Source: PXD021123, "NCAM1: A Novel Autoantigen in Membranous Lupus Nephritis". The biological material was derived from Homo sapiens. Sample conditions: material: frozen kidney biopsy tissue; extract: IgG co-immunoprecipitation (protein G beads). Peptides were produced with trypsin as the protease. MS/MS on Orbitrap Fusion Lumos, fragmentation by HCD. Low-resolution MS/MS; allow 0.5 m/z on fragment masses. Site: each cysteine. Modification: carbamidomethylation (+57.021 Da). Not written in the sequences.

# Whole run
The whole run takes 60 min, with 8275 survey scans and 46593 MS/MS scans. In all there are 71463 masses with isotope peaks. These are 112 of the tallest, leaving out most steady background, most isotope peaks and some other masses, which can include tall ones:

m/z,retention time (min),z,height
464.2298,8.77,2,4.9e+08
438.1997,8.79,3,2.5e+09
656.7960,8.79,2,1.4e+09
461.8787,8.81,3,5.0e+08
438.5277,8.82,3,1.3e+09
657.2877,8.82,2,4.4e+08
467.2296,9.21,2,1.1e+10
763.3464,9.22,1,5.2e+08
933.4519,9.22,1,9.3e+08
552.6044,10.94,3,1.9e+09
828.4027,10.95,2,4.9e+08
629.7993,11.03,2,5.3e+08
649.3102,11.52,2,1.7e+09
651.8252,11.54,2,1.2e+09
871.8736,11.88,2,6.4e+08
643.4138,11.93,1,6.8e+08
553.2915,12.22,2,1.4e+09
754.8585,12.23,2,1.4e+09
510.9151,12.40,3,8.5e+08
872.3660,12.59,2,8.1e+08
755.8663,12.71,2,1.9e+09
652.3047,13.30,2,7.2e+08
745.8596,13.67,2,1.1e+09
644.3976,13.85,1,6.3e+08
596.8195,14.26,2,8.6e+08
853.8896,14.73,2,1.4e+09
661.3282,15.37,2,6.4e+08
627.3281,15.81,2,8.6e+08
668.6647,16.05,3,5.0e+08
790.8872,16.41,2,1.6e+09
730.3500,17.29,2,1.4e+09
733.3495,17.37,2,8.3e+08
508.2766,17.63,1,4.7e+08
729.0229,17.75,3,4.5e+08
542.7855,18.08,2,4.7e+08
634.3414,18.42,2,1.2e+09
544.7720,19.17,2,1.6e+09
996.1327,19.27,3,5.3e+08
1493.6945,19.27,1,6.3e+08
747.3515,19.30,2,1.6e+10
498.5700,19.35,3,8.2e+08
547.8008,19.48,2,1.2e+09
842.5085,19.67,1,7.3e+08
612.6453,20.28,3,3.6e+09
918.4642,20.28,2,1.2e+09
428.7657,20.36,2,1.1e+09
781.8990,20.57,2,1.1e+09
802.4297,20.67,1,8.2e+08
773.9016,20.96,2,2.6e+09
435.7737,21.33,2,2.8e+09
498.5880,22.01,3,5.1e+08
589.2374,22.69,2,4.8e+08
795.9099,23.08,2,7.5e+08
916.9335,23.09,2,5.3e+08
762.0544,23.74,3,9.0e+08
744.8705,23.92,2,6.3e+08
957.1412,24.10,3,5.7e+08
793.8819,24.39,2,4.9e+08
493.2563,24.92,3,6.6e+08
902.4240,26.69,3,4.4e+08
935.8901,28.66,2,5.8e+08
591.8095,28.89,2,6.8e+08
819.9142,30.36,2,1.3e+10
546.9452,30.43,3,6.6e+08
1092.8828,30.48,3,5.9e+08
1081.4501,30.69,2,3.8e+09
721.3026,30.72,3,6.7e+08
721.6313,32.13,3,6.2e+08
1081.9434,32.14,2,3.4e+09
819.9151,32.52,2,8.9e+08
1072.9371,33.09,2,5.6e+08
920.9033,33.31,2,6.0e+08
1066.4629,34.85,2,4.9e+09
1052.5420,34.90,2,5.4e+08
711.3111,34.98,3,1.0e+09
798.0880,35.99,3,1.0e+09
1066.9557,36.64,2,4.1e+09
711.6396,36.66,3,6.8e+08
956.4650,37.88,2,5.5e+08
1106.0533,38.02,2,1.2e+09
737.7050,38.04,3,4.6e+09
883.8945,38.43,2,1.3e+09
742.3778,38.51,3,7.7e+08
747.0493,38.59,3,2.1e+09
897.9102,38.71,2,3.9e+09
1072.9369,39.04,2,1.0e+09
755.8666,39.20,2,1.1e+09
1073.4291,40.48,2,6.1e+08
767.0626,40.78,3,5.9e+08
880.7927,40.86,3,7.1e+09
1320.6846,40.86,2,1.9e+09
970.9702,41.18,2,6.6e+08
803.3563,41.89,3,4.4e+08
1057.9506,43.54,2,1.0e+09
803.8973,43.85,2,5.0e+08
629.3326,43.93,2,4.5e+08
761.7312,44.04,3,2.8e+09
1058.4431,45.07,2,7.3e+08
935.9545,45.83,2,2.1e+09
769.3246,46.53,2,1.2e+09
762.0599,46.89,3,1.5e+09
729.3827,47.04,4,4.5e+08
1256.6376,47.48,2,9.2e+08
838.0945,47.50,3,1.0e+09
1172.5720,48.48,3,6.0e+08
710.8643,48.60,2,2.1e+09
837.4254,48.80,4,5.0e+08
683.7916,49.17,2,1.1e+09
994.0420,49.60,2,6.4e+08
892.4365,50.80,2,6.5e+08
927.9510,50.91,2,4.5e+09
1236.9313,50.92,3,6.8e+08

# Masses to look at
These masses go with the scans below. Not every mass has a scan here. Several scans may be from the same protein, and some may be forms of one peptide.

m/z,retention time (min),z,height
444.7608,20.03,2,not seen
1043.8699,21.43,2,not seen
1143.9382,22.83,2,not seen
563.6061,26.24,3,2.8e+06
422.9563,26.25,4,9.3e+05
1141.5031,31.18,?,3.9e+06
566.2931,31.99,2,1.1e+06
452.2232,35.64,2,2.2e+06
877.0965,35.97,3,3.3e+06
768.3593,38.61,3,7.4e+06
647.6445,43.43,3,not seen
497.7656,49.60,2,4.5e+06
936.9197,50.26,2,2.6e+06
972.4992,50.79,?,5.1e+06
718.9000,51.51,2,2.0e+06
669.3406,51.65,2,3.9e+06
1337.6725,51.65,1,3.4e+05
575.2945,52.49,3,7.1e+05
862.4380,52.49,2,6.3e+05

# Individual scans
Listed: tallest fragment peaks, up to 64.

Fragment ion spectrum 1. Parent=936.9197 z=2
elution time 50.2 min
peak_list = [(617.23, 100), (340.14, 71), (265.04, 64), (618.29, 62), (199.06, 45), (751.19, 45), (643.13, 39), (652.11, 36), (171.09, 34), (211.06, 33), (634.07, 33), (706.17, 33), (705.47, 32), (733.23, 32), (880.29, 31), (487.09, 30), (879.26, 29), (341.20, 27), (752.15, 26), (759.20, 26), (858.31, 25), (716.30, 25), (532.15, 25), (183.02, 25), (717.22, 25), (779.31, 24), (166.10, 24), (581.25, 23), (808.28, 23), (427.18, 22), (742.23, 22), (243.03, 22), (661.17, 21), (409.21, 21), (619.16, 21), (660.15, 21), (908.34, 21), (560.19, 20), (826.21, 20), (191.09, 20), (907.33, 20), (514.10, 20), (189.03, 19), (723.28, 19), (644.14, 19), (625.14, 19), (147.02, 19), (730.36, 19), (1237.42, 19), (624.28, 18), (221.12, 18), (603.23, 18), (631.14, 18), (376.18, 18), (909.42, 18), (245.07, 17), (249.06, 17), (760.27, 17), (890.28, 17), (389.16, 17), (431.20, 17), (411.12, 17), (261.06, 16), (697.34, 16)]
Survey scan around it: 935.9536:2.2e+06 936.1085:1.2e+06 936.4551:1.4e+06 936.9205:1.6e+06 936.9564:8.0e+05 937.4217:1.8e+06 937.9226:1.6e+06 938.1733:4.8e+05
Candidate: EMEDFVQSSGENGVVVF (very strong)
Peak annotations:
166.10 y1+
243.03 b2-H2O+
261.06 b2+
265.04 y2+
487.09 b4-H2O+
617.23 y6-NH3+
634.07 b5-H2O+ or y6+
652.11 b5+
723.28 a6+
733.23 b6-H2O+
751.19 b6+
752.15 b6+ iso1
879.26 b7+
890.28 y9-NH3+
907.33 y9+

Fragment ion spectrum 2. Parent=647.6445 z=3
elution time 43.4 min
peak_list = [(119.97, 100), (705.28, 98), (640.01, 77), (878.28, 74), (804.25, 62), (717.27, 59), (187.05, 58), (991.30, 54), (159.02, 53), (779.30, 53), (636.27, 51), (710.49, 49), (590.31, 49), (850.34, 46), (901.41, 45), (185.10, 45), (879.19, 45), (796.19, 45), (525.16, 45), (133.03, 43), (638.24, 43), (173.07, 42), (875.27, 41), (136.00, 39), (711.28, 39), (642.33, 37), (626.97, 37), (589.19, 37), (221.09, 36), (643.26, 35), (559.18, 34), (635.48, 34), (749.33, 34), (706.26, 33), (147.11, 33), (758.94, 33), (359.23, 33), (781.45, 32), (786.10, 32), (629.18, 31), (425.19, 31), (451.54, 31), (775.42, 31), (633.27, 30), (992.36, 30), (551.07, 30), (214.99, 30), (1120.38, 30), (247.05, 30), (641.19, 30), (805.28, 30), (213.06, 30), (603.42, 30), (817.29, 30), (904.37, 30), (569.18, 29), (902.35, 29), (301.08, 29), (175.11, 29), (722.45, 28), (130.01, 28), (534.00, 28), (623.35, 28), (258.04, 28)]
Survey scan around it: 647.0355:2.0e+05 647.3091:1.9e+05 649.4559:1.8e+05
Candidate: EKM[Oxidation]NAKWDTGENPIYK with an M+1 precursor (weak) / TGCTAVCDLIQSKCLSK (very weak) / EKM[Oxidation]NAKWDTGEN[Deamidated]PIYK (very weak)
Peak annotations (best match):
130.01 y1-NH3+ or b2++
136.00 imm. Y
147.11 y1+
159.02 imm. W
258.04 b2+
589.19 b10++
590.31 b5+
904.37 b7+
1120.38 b9+

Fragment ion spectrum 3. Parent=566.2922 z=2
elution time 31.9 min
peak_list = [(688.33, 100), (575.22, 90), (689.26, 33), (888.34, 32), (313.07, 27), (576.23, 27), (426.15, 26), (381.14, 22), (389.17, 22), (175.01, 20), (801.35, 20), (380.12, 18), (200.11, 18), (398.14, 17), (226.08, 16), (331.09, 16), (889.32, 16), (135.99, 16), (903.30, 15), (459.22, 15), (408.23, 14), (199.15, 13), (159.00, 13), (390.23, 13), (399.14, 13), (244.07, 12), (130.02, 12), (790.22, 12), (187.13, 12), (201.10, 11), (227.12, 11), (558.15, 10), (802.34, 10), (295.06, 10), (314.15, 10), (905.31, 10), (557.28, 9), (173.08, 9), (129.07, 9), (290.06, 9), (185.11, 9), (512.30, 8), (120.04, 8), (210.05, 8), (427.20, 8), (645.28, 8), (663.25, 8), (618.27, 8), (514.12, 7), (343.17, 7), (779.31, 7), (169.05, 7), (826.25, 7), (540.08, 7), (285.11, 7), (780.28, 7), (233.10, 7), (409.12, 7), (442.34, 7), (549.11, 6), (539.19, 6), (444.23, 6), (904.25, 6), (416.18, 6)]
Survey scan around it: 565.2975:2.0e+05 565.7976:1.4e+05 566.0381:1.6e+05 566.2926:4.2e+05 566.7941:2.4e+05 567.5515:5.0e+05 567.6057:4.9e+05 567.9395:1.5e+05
Candidate: ENSIIWVDR (very strong)
Peak annotations:
159.00 imm. W
175.01 y1+
226.08 b2-H2O+
244.07 b2+
290.06 y2+
313.07 b3-H2O+
331.09 b3+
389.17 y3+
416.18 a4+
426.15 b4-H2O+
427.20 b4-H2O+ iso1
444.23 b4+
539.19 b5-H2O+
540.08 b5-NH3+
575.22 y4+
576.23 y4+ iso1
688.33 y5+
689.26 y5+ iso1
801.35 y6+
802.34 y6+ iso1
888.34 y7+
889.32 y7+ iso1

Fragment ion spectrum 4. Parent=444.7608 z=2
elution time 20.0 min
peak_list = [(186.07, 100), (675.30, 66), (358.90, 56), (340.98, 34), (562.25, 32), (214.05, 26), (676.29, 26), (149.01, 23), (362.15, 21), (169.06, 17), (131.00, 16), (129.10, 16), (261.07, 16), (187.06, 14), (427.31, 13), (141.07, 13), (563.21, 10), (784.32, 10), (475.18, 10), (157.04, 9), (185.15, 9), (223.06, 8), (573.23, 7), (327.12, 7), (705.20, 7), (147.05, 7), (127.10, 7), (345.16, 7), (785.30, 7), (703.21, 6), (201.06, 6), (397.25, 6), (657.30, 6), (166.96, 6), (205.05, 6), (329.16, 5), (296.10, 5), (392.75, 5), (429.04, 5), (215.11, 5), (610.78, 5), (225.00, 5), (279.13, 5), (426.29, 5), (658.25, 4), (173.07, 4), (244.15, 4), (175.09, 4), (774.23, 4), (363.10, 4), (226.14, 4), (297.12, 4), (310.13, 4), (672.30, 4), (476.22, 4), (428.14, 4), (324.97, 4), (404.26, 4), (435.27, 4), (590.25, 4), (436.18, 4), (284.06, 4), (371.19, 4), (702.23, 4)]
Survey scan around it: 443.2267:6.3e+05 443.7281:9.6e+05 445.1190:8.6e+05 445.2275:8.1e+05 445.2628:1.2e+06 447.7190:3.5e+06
Candidate: NVLSLTNK (very strong)
Peak annotations:
129.10 y1-H2O+
147.05 y1+
186.07 a2+
214.05 b2+
261.07 y2+
310.13 b3-NH3+
327.12 b3+
345.16 y3-NH3+
362.15 y3+
363.10 y3+ iso1
475.18 y4+
476.22 y4+ iso1
562.25 y5+
563.21 y5+ iso1
657.30 y6-H2O+
675.30 y6+
676.29 y6+ iso1

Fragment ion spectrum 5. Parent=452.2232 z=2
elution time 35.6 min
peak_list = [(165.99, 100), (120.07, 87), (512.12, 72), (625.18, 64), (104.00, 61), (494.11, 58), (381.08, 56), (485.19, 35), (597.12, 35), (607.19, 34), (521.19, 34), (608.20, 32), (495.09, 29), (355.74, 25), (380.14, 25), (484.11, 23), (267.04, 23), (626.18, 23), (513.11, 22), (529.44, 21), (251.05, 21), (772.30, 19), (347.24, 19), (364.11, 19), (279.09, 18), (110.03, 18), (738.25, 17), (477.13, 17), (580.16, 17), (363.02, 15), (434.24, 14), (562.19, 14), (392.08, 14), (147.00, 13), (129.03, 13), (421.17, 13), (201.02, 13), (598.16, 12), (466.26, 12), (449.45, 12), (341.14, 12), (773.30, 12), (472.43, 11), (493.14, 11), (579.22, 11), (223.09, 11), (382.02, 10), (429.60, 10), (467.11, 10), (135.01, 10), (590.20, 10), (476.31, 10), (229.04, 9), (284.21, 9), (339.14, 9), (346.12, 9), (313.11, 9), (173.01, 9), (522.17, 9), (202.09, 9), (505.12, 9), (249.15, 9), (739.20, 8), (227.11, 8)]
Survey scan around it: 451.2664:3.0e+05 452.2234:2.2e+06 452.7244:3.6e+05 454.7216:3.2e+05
Candidate: MNEHLLF (strong)
Peak annotations:
110.03 imm. H
120.07 imm. F
165.99 y1+
229.04 b2-NH3+
279.09 y2+
392.08 y3+
494.11 b4-H2O+
512.12 b4+
513.11 b4+ iso1
607.19 b5-H2O+
625.18 b5+
626.18 b5+ iso1
738.25 b6+
739.20 b6+ iso1
772.30 y6+
773.30 y6+ iso1

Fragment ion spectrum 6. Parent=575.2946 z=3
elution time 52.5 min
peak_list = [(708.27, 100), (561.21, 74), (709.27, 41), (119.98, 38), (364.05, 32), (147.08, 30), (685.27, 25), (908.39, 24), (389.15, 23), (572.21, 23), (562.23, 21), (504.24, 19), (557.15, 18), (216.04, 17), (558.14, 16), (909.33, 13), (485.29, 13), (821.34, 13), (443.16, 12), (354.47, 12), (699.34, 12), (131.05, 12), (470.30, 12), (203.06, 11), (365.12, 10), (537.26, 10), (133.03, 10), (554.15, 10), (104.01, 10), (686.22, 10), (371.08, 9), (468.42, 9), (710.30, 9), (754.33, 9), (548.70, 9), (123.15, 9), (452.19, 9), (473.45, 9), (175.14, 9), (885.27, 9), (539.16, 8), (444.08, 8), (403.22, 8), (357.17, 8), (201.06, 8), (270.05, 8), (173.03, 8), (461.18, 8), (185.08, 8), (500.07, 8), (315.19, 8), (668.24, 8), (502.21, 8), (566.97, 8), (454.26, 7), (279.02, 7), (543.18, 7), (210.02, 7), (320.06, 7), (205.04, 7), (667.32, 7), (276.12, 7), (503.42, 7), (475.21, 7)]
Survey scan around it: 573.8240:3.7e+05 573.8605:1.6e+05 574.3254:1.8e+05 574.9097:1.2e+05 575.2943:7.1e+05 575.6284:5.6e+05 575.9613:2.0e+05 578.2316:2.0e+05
Candidate: SQVQEIMSIFGDITR (very strong)
Peak annotations:
104.01 imm. M
119.98 imm. F
175.14 y1+
216.04 b2+
276.12 y2+
315.19 b3+
389.15 y3+
443.16 b4+
452.19 b8++
504.24 y4+
543.18 y5-H2O+
554.15 b5-H2O+
561.21 y5+
562.23 y5+ iso1
572.21 b5+
667.32 b6-H2O+
685.27 b6+
686.22 b6+ iso1
708.27 y6+
709.27 y6+ iso1
821.34 y7+
908.39 y8+
909.33 y8+ iso1

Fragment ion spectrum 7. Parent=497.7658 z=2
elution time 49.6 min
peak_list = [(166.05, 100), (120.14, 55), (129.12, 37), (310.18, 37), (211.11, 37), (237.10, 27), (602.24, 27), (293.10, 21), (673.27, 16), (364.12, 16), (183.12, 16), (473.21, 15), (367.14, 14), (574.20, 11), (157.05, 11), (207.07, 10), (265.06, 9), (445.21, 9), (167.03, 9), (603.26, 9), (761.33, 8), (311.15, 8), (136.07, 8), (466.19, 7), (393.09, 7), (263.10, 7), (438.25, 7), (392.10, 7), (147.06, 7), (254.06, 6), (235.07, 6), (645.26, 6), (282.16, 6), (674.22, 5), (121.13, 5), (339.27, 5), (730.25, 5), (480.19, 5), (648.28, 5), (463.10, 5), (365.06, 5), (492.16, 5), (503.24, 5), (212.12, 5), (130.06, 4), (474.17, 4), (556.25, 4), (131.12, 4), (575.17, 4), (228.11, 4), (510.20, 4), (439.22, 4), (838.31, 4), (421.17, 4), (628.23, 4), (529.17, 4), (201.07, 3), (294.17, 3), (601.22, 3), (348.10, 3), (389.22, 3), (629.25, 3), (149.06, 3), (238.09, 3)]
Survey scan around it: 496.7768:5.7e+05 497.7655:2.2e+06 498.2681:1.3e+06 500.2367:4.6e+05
Candidate: GVPLVYEAF (very strong)
Peak annotations:
120.14 imm. F
129.12 a2+
136.07 imm. Y
157.05 b2+
166.05 y1+
237.10 y2+
254.06 b3+
348.10 y3-H2O+
367.14 b4+
438.25 a5+
466.19 b5+
529.17 y4+
628.23 y5+
838.31 y7+

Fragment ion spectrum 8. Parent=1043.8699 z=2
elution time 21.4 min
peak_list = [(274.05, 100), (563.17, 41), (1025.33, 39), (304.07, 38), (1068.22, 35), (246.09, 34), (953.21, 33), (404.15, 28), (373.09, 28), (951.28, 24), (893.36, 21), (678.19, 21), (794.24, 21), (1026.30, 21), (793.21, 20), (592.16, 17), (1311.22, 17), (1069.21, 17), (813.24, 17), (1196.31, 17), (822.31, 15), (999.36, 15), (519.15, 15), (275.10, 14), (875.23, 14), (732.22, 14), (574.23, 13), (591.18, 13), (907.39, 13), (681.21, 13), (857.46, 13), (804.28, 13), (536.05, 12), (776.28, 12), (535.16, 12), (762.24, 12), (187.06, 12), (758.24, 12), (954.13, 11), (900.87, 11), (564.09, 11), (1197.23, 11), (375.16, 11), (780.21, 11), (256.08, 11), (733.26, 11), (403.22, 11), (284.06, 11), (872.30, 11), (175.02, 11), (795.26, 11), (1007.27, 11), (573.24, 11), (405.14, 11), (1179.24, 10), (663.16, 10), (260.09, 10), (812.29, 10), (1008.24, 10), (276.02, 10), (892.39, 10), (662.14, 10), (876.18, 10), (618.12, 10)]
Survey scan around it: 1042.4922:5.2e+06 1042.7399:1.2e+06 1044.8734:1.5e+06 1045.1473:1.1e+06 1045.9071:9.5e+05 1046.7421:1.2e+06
Candidate: SWVCDQDQDCDDGSDER (very strong)
Peak annotations:
175.02 y1+
246.09 a2+
256.08 b2-H2O+
274.05 b2+
304.07 y2+
373.09 b3+
563.17 y5+
564.09 y5+ iso1
678.19 y6+
758.24 b6-H2O+
776.28 b6+
793.21 y7+
907.39 y15++
953.21 y8+
954.13 y8+ iso1
1068.22 y9+
1069.21 y9+ iso1
1196.31 y10+
1197.23 y10+ iso1
1311.22 y11+

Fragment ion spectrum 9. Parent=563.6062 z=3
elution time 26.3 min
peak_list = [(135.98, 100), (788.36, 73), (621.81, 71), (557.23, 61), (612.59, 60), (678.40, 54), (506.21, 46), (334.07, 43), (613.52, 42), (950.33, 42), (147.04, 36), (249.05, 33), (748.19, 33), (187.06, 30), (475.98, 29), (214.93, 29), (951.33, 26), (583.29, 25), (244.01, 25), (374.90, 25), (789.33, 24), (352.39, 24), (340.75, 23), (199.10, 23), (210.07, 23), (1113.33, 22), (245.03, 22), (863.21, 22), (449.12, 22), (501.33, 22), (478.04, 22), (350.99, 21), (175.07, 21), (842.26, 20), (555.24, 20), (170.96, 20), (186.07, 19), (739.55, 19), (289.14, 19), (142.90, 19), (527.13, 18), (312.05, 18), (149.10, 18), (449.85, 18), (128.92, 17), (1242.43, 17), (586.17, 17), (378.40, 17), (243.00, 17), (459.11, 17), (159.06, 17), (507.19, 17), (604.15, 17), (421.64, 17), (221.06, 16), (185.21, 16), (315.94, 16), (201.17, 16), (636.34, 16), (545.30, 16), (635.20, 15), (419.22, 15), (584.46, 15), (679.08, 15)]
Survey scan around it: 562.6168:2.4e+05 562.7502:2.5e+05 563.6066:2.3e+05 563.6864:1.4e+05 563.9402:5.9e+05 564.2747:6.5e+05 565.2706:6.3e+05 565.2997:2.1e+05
Candidate: LGYIEYSDLEGHHR (very strong)
Peak annotations:
135.98 imm. Y
142.90 a2+
170.96 b2+
175.07 y1+
312.05 y2+
334.07 b3+
374.90 y6++
419.22 a4+
449.12 y3+
475.98 y8++
506.21 y4+
507.19 y4+ iso1
557.23 y9++
583.29 b10-H2O++
621.81 y10++
635.20 y5+
678.40 y11++
748.19 y6+
788.36 y13++
863.21 y7+
950.33 y8+
951.33 y8+ iso1
1113.33 y9+
1242.43 y10+

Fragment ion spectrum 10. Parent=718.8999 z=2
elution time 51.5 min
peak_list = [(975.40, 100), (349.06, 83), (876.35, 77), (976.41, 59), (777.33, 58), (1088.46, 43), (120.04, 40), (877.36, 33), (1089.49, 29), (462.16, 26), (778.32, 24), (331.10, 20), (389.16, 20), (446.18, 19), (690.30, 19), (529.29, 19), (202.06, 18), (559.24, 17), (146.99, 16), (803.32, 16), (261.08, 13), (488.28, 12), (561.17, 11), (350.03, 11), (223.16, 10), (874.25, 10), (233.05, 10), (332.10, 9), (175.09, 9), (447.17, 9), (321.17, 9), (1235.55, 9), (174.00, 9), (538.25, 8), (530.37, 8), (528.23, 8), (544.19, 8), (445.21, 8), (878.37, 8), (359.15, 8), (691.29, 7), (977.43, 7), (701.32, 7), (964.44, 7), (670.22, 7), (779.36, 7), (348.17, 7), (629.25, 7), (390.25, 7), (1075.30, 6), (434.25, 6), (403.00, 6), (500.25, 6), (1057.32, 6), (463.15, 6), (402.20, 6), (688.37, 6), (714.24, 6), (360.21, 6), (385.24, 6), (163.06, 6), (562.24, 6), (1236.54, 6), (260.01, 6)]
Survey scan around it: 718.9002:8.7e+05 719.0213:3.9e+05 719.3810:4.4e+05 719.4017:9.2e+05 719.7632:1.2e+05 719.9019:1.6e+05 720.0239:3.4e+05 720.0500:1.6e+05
Candidate: NSFIVVSMLSAIR (very strong)
Peak annotations:
120.04 imm. F
174.00 a2+
175.09 y1+
202.06 b2+
321.17 a3+
331.10 b3-H2O+
349.06 b3+
350.03 b3+ iso1
359.15 y3+
389.16 y7++
434.25 a4+
445.21 b4-NH3+
446.18 y4+
462.16 b4+
463.15 b4+ iso1
488.28 y9++
544.19 b5-NH3+
559.24 y5+
561.17 b5+
690.30 y6+
691.29 y6+ iso1
777.33 y7+
778.32 y7+ iso1
876.35 y8+
877.36 y8+ iso1
878.37 b8+
975.40 y9+
976.41 y9+ iso1
1088.46 y10+
1089.49 y10+ iso1
1235.55 y11+
1236.54 y11+ iso1

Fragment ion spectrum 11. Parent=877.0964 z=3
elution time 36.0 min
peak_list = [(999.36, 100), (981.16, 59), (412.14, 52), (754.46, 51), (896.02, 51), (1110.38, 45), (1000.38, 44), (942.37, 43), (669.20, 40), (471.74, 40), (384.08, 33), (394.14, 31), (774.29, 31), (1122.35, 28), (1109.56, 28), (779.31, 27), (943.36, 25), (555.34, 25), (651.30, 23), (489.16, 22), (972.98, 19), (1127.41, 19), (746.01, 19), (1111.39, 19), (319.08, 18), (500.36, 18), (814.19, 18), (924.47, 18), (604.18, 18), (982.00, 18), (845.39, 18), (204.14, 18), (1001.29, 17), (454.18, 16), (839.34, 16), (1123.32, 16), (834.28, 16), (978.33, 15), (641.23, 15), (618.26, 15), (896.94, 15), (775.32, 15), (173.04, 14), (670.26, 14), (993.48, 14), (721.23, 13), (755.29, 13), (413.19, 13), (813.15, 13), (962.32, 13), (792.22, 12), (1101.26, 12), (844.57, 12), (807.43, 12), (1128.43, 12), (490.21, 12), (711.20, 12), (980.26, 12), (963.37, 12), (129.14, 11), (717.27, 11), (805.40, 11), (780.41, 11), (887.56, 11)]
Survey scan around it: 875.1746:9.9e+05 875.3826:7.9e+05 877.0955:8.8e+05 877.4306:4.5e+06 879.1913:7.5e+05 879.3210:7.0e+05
Candidate: GPSGLP[Oxidation]GSP[Oxidation]GP[Oxidation]P[Oxidation]GPP[Oxidation]GIQGPAGLDGLDGK (moderate) / GPSGLP[Oxidation]GSP[Oxidation]GP[Oxidation]P[Oxidation]GP[Oxidation]PGIQGPAGLDGLDGK (very weak)
Peak annotations (best match):
204.14 y2+
319.08 y3+
384.08 a5+
394.14 b5-H2O+
412.14 b5+
413.19 b5+ iso1
471.74 y10++
489.16 y5+
500.36 y11++
604.18 y6+
669.20 b8+
670.26 b8+ iso1
717.27 y7+
754.46 y16++
774.29 y8+
775.32 y8+ iso1
839.34 b10+ or y18++
844.57 b19++
845.39 y9+
896.02 y19++
924.47 y20++ or y10-H2O+
942.37 y10+
943.36 y10+ iso1
981.16 y21++
999.36 y11+
1000.38 y11+ iso1
1109.56 y24++
1122.35 b13+
1123.32 b13+ iso1
1127.41 y12+
1128.43 y12+ iso1

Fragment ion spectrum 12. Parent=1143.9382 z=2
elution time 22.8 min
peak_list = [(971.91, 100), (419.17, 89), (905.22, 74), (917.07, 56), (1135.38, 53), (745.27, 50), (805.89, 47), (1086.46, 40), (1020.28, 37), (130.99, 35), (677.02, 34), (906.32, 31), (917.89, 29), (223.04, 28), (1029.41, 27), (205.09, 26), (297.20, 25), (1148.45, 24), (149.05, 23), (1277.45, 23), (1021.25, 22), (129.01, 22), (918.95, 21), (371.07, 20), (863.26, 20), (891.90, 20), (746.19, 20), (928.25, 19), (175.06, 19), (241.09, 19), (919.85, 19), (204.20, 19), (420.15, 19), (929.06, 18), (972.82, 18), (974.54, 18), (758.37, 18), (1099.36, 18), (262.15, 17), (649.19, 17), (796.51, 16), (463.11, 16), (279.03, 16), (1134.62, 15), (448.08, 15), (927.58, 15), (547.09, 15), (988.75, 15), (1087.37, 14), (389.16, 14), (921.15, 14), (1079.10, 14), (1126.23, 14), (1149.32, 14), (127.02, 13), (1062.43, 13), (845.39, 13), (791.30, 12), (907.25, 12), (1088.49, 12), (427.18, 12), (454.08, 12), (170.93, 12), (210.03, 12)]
Candidate: DNDCGDMSDEKDCPTQPFR (very strong)
Peak annotations:
175.06 y1+
419.17 y3+
420.15 y3+ iso1
547.09 y4+
677.02 b6+
745.27 y6+
746.19 y6+ iso1
805.89 y13++
863.26 y14++
891.90 y15++
905.22 y7+
906.32 y7+ iso1
971.91 y16++
1020.28 y8+
1021.25 y8+ iso1
1029.41 y17++
1086.46 y18++
1148.45 y9+
1149.32 y9+ iso1
1277.45 y10+

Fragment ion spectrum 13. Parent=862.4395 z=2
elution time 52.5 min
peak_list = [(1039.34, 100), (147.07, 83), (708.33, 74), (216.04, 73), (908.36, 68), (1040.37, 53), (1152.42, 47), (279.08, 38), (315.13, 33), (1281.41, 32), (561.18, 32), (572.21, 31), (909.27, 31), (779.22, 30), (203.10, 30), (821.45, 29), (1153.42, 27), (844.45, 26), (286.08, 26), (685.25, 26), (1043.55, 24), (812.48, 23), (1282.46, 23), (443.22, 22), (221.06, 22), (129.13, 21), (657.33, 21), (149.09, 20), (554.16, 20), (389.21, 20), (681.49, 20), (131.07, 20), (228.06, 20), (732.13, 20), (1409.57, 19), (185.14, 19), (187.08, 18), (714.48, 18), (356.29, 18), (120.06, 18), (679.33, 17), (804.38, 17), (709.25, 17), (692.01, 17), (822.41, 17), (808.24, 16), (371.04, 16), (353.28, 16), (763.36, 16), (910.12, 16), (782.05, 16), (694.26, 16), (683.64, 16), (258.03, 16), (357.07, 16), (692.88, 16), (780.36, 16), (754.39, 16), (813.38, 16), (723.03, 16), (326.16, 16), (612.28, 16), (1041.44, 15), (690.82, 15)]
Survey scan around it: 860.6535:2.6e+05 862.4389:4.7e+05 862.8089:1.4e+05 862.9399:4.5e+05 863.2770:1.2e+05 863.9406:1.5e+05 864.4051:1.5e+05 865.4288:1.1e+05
Same neutral mass as scan 6, in a different charge state and at about the same time. The peaks in common include that scan's b4+, b5+, b6+, y3+, y5+, y6+, y7+ and y8+.
Candidate: SQVQEIMSIFGDITR (very strong)
Peak annotations:
120.06 imm. F
216.04 b2+
258.03 y2-H2O+
315.13 b3+
389.21 y3+
443.22 b4+
554.16 b5-H2O+
561.18 y5+
572.21 b5+
657.33 a6+
685.25 b6+
708.33 y6+
709.25 y6+ iso1
804.38 y7-NH3+
821.45 y7+
822.41 y7+ iso1
908.36 y8+
909.27 y8+ iso1
1039.34 y9+
1040.37 y9+ iso1
1152.42 y10+
1153.42 y10+ iso1
1281.41 y11+
1282.46 y11+ iso1
1409.57 y12+

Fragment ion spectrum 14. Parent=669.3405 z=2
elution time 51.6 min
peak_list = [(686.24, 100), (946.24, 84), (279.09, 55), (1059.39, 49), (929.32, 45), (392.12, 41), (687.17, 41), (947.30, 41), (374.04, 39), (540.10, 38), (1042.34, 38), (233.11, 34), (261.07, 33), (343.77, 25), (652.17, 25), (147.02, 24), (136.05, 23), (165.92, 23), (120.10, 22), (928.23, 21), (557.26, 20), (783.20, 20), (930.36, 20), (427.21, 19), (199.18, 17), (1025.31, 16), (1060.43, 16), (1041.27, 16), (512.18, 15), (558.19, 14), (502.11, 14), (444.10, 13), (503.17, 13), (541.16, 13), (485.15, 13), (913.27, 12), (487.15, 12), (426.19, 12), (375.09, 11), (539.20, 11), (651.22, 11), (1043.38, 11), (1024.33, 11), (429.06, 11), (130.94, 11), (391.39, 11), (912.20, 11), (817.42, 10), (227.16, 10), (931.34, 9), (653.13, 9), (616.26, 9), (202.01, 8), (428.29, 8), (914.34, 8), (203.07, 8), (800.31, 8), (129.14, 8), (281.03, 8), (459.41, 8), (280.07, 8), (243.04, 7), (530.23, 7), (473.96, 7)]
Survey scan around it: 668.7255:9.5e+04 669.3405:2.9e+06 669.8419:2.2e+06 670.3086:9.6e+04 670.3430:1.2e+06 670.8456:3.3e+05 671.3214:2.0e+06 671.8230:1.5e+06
Candidate: QNSNIEPYLIF (very strong)
Peak annotations:
120.10 imm. F
136.05 imm. Y
165.92 y1+
243.04 b2+
261.07 y2-H2O+
279.09 y2+
374.04 y3-H2O+
375.09 y3-H2O+ iso1
392.12 y3+
444.10 b4+
539.20 b5-H2O+
540.10 b5-NH3+
541.16 b5-NH3+ iso1
557.26 b5+
652.17 y5+
653.13 y5+ iso1
686.24 b6+
687.17 b6+ iso1
783.20 b7+
928.23 b8-H2O+
929.32 b8-NH3+
930.36 b8-NH3+ iso1
946.24 b8+
947.30 b8+ iso1
1042.34 b9-NH3+
1043.38 b9-NH3+ iso1
1059.39 b9+
1060.43 b9+ iso1

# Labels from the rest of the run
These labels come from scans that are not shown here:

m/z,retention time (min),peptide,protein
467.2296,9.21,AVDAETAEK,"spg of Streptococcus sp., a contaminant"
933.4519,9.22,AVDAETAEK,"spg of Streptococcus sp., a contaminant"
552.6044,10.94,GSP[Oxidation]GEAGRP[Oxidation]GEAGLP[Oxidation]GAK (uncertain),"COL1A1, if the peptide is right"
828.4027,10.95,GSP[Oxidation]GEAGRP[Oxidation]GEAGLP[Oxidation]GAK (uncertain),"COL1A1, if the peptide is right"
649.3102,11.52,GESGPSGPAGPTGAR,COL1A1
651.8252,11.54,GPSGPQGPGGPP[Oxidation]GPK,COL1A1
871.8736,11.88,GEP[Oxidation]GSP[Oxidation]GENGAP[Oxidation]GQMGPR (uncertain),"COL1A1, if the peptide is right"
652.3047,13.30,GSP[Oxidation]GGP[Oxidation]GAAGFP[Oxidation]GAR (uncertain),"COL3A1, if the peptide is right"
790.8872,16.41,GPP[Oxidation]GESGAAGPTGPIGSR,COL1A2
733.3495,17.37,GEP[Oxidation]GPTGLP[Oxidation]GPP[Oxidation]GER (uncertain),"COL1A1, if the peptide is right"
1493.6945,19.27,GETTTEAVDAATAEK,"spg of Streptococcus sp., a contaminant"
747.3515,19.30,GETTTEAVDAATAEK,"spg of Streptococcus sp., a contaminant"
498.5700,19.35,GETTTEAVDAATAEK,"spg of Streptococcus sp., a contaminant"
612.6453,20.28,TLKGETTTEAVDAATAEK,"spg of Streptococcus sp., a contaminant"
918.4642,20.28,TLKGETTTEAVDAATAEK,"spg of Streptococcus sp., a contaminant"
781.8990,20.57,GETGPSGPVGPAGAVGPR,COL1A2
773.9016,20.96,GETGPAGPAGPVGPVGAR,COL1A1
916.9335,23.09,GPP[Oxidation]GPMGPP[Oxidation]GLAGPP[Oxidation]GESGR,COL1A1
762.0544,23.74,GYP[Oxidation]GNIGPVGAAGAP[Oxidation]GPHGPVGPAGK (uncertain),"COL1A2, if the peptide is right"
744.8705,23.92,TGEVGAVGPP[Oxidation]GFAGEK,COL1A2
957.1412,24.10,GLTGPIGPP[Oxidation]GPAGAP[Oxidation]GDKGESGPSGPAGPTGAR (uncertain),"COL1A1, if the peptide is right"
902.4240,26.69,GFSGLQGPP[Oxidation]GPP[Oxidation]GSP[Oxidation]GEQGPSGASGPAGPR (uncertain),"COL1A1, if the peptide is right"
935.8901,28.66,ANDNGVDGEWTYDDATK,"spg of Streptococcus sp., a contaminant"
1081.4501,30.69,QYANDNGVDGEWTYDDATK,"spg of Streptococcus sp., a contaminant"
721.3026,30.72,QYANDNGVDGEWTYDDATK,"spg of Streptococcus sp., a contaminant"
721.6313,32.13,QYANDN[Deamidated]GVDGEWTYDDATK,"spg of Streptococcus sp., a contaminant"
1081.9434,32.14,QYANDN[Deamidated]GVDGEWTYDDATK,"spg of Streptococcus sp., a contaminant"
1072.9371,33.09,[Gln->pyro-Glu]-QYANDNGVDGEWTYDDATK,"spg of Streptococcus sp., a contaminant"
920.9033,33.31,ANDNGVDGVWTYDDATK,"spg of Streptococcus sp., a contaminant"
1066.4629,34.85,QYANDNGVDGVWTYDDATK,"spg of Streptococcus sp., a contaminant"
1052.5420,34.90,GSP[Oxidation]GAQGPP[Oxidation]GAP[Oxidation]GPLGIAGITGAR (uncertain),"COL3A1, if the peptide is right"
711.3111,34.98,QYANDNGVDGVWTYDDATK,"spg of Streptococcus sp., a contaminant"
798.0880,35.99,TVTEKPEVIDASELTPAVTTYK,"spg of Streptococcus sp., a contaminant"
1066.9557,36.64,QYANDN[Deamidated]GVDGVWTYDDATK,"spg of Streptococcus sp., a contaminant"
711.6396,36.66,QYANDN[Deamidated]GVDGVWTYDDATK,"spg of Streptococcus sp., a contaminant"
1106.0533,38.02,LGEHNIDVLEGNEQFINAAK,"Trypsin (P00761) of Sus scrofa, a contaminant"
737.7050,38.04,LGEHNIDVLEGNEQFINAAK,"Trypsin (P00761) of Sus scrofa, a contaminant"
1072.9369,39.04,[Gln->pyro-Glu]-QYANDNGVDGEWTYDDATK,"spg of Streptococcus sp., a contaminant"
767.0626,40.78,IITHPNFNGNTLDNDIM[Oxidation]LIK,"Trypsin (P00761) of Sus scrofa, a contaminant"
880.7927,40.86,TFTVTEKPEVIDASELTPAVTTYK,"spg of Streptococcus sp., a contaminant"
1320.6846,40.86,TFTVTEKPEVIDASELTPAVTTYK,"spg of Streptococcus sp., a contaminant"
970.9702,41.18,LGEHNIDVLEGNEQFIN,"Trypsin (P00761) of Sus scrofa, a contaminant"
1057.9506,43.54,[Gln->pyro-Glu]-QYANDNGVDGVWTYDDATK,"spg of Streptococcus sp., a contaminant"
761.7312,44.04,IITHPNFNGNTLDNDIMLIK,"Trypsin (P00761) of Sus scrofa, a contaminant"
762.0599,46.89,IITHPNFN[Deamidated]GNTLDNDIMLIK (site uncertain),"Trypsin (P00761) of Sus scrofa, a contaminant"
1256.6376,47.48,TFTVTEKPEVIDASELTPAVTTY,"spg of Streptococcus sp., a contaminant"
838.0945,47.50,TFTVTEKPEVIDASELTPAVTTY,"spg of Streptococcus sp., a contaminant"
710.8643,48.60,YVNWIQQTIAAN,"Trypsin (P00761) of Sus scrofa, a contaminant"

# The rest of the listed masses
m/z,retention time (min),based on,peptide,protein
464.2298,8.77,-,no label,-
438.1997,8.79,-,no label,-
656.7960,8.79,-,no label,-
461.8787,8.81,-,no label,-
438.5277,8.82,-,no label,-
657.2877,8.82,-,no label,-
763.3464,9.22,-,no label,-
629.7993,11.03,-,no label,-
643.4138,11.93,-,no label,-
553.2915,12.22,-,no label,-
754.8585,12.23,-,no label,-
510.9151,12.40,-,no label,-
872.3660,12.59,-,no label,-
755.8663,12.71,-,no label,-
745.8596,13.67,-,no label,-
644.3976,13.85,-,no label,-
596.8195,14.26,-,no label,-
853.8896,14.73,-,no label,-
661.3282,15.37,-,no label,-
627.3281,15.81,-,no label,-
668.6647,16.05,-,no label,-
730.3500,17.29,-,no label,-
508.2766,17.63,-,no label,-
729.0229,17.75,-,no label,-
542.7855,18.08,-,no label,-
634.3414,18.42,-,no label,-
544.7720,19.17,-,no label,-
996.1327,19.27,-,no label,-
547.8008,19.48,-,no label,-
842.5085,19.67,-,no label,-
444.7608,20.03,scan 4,NVLSLTNK,ITGB1
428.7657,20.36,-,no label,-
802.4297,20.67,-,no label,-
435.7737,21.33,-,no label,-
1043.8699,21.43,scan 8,SWVCDQDQDCDDGSDER,LRP2
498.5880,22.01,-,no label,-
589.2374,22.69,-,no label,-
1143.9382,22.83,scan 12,DNDCGDMSDEKDCPTQPFR,LRP2
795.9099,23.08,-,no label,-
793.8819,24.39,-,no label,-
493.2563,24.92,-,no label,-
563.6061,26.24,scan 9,LGYIEYSDLEGHHR,LRP2
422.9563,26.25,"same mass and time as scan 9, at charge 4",LGYIEYSDLEGHHR,LRP2
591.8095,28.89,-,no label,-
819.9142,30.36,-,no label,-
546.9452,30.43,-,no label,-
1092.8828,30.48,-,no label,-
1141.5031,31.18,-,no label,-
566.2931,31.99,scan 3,ENSIIWVDR,LRP2
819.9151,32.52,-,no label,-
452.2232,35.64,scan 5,MNEHLLF,LRP2
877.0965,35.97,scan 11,GPSGLP[Oxidation]GSP[Oxidation]GP[Oxidation]P[Oxidation]GPP[Oxidation]GIQGPAGLDGLDGK (uncertain),"COL16A1, if the peptide is right"
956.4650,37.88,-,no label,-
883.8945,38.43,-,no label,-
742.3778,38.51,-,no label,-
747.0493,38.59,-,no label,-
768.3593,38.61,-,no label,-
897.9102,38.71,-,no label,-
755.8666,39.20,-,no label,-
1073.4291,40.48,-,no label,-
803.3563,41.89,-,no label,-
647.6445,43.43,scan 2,EKM[Oxidation]NAKWDTGENPIYK with an M+1 precursor (only a guess),"ITGB1, if the peptide is right"
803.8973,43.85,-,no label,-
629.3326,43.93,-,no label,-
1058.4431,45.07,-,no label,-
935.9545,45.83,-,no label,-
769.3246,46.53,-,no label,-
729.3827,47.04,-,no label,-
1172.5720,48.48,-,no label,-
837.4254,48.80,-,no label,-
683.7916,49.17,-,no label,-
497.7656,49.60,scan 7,GVPLVYEAF,PCK2
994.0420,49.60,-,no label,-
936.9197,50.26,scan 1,EMEDFVQSSGENGVVVF,UGT2B7
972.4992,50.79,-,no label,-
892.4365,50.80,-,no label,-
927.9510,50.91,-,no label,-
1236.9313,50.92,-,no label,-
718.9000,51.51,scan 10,NSFIVVSMLSAIR,LRP2
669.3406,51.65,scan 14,QNSNIEPYLIF,LRP2
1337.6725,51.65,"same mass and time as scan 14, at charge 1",QNSNIEPYLIF,LRP2
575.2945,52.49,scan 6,SQVQEIMSIFGDITR,UGT2B7
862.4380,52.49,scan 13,SQVQEIMSIFGDITR,UGT2B7

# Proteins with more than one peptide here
- Scans 1, 6 and 13: 2 peptides of UDP-glucuronosyltransferase 2B7 (UGT2B7, P16662). These scans cover residues 110-124 and 291-307 of its 529 residues.
- Scans 3, 5, 8, 9, 10, 12 and 14: 7 peptides of Low-density lipoprotein receptor-related protein 2 (LRP2, P98164). These scans cover residues 84-100, 1293-1311, 1563-1569, 2062-2074, 2287-2295, 3193-3203 and 3386-3399 of its 4655 residues.